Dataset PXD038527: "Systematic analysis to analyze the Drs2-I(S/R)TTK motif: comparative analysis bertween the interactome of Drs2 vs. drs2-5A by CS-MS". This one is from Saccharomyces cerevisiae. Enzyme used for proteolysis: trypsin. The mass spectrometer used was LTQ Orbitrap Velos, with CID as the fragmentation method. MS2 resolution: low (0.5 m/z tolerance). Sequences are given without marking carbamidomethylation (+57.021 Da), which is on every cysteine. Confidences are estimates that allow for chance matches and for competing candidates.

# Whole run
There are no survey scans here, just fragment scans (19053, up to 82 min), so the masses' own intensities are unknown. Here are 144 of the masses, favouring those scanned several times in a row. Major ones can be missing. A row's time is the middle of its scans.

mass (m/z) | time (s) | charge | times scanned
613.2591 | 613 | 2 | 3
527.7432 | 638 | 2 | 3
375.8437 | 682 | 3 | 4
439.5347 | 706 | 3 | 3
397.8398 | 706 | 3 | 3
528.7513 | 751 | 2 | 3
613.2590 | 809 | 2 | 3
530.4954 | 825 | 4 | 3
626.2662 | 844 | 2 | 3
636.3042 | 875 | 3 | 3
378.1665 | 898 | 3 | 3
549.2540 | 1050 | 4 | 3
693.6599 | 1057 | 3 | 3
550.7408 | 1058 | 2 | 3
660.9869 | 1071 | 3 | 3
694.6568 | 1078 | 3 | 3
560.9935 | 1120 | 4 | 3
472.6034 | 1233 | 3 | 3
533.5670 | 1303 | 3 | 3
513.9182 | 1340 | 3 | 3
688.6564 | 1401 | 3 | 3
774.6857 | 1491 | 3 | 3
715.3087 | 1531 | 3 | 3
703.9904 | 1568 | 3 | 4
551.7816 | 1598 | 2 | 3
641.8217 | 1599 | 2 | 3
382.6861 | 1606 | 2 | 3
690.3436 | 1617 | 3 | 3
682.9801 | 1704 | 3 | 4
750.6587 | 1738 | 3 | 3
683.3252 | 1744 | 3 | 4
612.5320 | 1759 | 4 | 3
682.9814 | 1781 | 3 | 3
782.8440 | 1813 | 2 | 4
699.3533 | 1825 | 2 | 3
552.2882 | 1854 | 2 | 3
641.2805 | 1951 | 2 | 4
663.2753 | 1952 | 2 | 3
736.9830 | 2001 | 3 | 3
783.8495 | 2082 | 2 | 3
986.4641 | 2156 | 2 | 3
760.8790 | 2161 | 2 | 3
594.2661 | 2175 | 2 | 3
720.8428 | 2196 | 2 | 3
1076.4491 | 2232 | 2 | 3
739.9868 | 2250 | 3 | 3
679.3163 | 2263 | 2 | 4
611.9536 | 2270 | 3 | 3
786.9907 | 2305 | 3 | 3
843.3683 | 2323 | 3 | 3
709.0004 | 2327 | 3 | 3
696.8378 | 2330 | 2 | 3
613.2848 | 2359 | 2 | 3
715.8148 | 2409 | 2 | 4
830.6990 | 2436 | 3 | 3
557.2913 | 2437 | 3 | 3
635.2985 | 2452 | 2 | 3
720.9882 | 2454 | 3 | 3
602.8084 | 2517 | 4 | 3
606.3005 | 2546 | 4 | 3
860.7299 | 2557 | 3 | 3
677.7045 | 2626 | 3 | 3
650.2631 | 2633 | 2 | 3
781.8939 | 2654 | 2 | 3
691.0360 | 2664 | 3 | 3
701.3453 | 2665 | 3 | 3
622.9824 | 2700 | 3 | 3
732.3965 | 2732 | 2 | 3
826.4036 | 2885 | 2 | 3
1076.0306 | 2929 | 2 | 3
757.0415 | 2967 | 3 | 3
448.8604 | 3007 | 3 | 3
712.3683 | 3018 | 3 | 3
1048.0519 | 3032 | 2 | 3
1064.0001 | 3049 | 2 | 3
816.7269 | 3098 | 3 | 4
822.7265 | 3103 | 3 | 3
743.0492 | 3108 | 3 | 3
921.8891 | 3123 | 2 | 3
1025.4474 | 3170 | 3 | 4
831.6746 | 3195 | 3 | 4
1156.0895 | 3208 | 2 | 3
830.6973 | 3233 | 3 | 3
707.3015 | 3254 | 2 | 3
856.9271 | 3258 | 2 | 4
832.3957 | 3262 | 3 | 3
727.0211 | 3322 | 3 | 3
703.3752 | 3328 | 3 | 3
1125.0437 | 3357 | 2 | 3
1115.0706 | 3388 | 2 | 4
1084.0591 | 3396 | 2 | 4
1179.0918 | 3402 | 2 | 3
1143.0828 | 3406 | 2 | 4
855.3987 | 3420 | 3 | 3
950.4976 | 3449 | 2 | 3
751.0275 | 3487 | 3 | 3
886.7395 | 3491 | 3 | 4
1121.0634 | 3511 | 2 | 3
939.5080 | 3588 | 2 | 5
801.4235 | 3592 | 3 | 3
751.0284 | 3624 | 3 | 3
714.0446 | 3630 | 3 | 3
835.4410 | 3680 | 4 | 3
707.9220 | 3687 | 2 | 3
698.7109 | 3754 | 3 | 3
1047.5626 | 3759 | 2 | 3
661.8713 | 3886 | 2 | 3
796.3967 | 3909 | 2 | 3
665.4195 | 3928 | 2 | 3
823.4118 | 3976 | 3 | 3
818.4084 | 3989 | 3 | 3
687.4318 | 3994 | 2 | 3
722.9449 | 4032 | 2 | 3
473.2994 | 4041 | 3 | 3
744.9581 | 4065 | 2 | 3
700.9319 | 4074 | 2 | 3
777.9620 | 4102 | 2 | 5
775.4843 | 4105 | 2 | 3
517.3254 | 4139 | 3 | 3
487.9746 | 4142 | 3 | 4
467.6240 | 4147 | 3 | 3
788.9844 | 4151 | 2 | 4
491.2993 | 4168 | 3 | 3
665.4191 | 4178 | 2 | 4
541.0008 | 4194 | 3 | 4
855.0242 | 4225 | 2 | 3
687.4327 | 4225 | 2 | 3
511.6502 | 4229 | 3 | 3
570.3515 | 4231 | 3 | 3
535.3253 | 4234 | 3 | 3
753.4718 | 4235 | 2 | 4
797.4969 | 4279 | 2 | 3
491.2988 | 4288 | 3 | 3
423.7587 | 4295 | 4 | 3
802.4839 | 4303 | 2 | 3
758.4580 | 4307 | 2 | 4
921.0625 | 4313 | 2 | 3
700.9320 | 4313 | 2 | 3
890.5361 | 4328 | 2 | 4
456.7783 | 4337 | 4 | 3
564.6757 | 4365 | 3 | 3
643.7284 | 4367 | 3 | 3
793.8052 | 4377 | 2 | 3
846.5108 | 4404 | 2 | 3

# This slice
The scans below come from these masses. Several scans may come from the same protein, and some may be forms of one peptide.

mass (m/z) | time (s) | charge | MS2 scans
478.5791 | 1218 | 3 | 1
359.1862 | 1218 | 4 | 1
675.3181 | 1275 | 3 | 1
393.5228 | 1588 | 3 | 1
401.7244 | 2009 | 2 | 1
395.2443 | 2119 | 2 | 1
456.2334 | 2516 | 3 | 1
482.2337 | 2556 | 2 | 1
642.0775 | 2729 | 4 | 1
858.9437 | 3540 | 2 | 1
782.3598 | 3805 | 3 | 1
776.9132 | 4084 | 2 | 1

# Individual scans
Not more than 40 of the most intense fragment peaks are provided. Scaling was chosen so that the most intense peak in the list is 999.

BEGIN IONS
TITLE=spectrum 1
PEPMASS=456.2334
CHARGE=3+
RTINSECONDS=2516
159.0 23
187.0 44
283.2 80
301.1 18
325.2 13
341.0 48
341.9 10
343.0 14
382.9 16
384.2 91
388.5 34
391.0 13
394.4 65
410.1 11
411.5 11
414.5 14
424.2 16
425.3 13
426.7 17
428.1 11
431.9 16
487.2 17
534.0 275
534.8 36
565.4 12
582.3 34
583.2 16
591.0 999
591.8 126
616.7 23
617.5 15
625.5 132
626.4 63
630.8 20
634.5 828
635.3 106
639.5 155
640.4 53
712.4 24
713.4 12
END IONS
Rank 1: VSNWISDAYRR (0.99)
Marked peaks: y9(2+) = 591.0 | y10(2+) = 634.5 | y8(2+) = 534.0 | y10-H2O(2+) = 625.5 | y6(2+) = 384.2 | b3-H2O or y4(2+) = 283.2 | y9(3+) = 394.4 | y5(2+) = 341.0 | b2 = 187.0

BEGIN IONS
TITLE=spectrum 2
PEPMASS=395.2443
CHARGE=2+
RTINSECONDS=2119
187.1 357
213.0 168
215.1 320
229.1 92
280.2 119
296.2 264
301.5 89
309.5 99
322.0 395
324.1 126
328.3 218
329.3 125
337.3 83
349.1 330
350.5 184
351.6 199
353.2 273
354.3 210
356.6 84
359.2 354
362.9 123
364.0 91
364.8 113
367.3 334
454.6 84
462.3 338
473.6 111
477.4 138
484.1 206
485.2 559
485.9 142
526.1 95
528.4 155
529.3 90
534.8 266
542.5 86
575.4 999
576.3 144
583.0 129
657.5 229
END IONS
Rank 1: TLLISSR (0.60)
Marked peaks: y5 = 575.4 | a2 = 187.1 | y4 = 462.3 | y3 = 349.1 | b2 = 215.1 | b3 = 328.3 | b5 = 528.4 | y5 iso1 = 576.3

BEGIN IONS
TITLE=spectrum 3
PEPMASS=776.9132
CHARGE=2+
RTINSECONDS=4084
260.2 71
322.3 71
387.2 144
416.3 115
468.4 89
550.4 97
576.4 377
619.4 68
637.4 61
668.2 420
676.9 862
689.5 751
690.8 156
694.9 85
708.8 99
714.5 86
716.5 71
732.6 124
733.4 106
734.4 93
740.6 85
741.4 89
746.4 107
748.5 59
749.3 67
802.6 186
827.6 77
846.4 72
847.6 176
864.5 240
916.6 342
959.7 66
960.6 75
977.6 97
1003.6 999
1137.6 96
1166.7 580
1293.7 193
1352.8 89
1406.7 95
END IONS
Rank 1: SLWYSNILCGVLK (0.99)
Marked peaks: y9 = 1003.6 | y11(2+) = 676.9 | y6 = 689.5 | y10 = 1166.7 | y11-H2O(2+) = 668.2 | y5 = 576.4 | y8 = 916.6 | b7 = 864.5 | b11 = 1293.7 | y7 = 802.6 | b3 = 387.2 | y4 = 416.3 | b4 = 550.4 | b8 = 977.6 | b9 = 1137.6 | b12 = 1406.7 | y11 = 1352.8 | b8-NH3 = 960.6 | b7-H2O = 846.4 | y2 = 260.2 | b5-H2O = 619.4 | b8-H2O = 959.7 | b5 = 637.4

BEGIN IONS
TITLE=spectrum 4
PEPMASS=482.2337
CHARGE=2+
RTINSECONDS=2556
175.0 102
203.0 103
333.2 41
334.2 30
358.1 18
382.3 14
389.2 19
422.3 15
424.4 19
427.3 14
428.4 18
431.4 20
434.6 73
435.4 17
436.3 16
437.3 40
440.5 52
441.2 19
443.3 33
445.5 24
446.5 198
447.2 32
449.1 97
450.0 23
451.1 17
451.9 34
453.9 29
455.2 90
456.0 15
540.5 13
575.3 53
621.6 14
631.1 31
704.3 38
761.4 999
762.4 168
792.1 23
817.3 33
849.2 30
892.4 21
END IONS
Rank 1: AMGEEIWK (0.99)
Marked peaks: y6 = 761.4 | y7(2+) = 446.5 | y6 iso1 = 762.4 | b2 = 203.0 | a2 = 175.0 | y4 = 575.3 | y2 = 333.2 | y5 = 704.3 | b7 = 817.3 | b6 = 631.1 | y7 = 892.4

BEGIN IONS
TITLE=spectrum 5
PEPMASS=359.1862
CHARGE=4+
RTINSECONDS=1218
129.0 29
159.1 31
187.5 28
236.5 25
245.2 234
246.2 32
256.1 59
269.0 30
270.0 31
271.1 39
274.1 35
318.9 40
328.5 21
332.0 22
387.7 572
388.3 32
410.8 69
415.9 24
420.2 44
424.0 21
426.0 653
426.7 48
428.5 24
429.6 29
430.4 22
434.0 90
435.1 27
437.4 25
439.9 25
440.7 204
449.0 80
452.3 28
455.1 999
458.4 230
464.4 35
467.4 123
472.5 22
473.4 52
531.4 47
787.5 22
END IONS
Rank 1: ASDVKISEDDKAR (0.99)
Marked peaks: y12(3+) = 455.1 | y11(3+) = 426.0 | y10(3+) = 387.7 | y4(2+) or y6(3+) = 245.2 | y8-H2O(2+) = 458.4 | y8(2+) = 467.4 | y12-H2O(3+) = 449.0 | y7(2+) = 410.8 | b3-H2O = 256.1 | b3 = 274.1 | b2 = 159.1 | b8(2+) = 415.9

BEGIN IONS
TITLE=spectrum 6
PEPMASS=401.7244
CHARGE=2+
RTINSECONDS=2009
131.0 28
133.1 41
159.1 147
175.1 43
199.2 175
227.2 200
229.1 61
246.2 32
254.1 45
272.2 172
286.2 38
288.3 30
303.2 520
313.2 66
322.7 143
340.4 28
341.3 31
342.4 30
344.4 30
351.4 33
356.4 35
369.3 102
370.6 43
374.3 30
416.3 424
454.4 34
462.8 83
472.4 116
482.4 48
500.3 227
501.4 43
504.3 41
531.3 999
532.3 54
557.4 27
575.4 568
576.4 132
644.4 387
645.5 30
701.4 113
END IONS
Rank 1: TPTSLQR (0.70)
Marked peaks: y2 = 303.2 | y3 = 416.3 | b5 = 500.3 | b2 = 199.2 | a3 = 272.2 | y6 = 701.4 | b4-H2O = 369.3 | b5-H2O = 482.4 | y1 = 175.1 | b5 iso1 = 501.4 | y2-NH3 = 286.2 | y6(2+) = 351.4

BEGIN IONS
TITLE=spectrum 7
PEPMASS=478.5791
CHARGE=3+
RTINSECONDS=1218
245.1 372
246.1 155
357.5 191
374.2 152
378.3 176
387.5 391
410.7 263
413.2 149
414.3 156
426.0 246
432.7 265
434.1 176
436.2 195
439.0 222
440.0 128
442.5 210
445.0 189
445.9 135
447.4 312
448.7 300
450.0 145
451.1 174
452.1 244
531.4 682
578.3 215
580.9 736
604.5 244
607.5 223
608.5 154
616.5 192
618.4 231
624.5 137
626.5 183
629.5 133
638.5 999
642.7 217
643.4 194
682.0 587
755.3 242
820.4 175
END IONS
Rank 1: ASDVKISEDDKAR (0.99)
Marked peaks: y11(2+) = 638.5 | y10(2+) = 580.9 | y9(2+) = 531.4 | y12(2+) = 682.0 | y10(3+) = 387.5 | y6(3+) or y4(2+) = 245.1 | y7(2+) = 410.7 | y5 = 604.5 | y7 = 820.4 | y3 = 374.2

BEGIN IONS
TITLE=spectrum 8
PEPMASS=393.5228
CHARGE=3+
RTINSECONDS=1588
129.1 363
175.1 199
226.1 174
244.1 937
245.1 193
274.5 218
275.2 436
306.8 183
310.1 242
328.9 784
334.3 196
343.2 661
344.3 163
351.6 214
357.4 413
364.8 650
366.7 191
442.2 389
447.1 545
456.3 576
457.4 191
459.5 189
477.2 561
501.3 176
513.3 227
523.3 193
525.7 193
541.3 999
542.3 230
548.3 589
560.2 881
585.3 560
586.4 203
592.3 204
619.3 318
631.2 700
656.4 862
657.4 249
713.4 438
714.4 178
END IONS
Rank 1: ESGESETVVNK (0.90)
Marked peaks: b6 = 619.3 | b6(2+) = 310.1 | y10(2+) = 525.7 | y4 = 459.5

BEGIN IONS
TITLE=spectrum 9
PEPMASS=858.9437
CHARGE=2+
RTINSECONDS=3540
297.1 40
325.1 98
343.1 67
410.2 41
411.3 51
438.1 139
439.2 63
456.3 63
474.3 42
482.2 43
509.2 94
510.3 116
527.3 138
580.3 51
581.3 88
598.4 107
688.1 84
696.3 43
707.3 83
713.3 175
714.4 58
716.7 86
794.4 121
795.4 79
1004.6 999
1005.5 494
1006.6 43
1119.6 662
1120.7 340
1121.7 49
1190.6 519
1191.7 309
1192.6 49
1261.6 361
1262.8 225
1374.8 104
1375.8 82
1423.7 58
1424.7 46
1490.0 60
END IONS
Rank 1: ENVLAADPLSNDALFK (0.99)
Marked peaks: y9 = 1004.6 | y10 = 1119.6 | y11 = 1190.6 | y9 iso1 = 1005.5 | y12 = 1261.6 | y10 iso1 = 1120.7 | y11 iso1 = 1191.7 | y12 iso1 = 1262.8 | b7 = 713.3 | b5 = 527.3 | y7 = 794.4 | b5-NH3 = 510.3 | b6 = 598.4 | y13 = 1374.8 | b3-H2O = 325.1 | b5-H2O = 509.2 | b6-NH3 = 581.3 | y13(2+) = 688.1 | y6 = 707.3 | y13 iso1 = 1375.8 | y7 iso1 = 795.4 | b3 = 343.1 | b4 = 456.3 | b7 iso1 = 714.4 | b14 = 1423.7 | b6-H2O = 580.3 | b14 iso1 = 1424.7 | b7-NH3 = 696.3

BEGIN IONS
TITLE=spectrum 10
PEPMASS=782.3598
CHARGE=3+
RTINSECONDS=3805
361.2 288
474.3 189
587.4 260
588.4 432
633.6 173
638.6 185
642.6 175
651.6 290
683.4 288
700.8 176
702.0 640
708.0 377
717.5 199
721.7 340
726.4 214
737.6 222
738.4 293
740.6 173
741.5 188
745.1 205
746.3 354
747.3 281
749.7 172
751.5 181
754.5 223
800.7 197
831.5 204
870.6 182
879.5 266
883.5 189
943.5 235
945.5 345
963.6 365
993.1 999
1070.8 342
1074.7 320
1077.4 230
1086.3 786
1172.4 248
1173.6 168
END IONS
Rank 1: TSTIDDYFTQVENNENLWR (0.99)
Marked peaks: b17(2+) = 993.1 | b18(2+) = 1086.3 | y11(2+) = 702.0 | y4 = 588.4 | y7 = 945.5 | y8 = 1074.7 | y10(2+) = 651.6 | y2 = 361.2 | b15(2+) = 879.5 | y9(2+) = 587.4 | b8 = 943.5 | y6 = 831.5 | y5 = 717.5 | y3 = 474.3 | b15-H2O(2+) = 870.6 | b12(2+) = 700.8

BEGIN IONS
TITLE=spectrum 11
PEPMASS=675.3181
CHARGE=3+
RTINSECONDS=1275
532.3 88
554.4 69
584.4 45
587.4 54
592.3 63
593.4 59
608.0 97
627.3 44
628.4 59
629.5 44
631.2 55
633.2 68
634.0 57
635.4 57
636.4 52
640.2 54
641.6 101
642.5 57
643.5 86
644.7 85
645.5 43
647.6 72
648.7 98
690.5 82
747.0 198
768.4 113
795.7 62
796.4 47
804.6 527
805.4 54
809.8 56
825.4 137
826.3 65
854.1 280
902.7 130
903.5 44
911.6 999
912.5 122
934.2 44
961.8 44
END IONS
Rank 1: TTDVDLNSDGKKDNDTSAK (0.99)
Marked peaks: y17(2+) = 911.6 | y15(2+) = 804.6 | y16(2+) = 854.1 | y14(2+) = 747.0 | y18(3+) = 641.6 | y17(3+) = 608.0 | b5 or y10(2+) = 532.3 | y13(2+) = 690.5 | y6 = 635.4 | b15(2+) = 809.8 | b6-H2O = 627.3

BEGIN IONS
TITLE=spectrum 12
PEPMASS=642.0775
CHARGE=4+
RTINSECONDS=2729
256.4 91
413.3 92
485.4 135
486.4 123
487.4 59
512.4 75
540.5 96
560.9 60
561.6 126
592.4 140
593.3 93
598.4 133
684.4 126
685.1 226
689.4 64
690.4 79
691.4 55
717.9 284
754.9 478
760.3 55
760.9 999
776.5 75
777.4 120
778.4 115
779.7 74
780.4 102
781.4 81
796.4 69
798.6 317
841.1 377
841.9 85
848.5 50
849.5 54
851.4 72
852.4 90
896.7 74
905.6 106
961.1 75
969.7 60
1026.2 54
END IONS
Rank 1: ELKLNQLESENALLSASYEQER with an M+1 precursor (0.80)
Marked peaks: y13(2+) = 754.9 | b14(2+) = 798.6 | b5 = 598.4

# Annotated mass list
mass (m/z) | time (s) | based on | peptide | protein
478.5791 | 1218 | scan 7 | ASDVKISEDDKAR | YMR295C
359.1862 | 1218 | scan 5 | ASDVKISEDDKAR | YMR295C
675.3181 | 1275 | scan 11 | TTDVDLNSDGKKDNDTSAK | CUE5
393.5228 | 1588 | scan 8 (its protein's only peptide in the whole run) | ESGESETVVNK | IML1 (rests on one peptide)
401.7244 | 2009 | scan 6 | TPTSLQR (uncertain) | -
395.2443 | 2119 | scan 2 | TLLISSR (uncertain) | BRX1, if the peptide is right
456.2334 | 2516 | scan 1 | VSNWISDAYRR | CUE5
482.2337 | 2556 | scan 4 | AMGEEIWK | BET3
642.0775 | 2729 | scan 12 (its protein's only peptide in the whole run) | ELKLNQLESENALLSASYEQER with an M+1 precursor (uncertain) | COY1, if the peptide is right (rests on one peptide)
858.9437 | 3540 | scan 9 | ENVLAADPLSNDALFK | BRX1
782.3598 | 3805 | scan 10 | TSTIDDYFTQVENNENLWR | TRS65
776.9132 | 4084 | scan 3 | SLWYSNILCGVLK | BET3

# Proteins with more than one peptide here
- Scans 1 and 11: 2 peptides of Ubiquitin-binding protein CUE5 (CUE5, Q08412). These scans cover residues 29-47 and 252-262 of its 411 residues.
- Scans 3 and 4: 2 peptides of Trafficking protein particle complex subunit BET3 (BET3, P36149). These scans cover residues 12-19 and 137-149 of its 193 residues.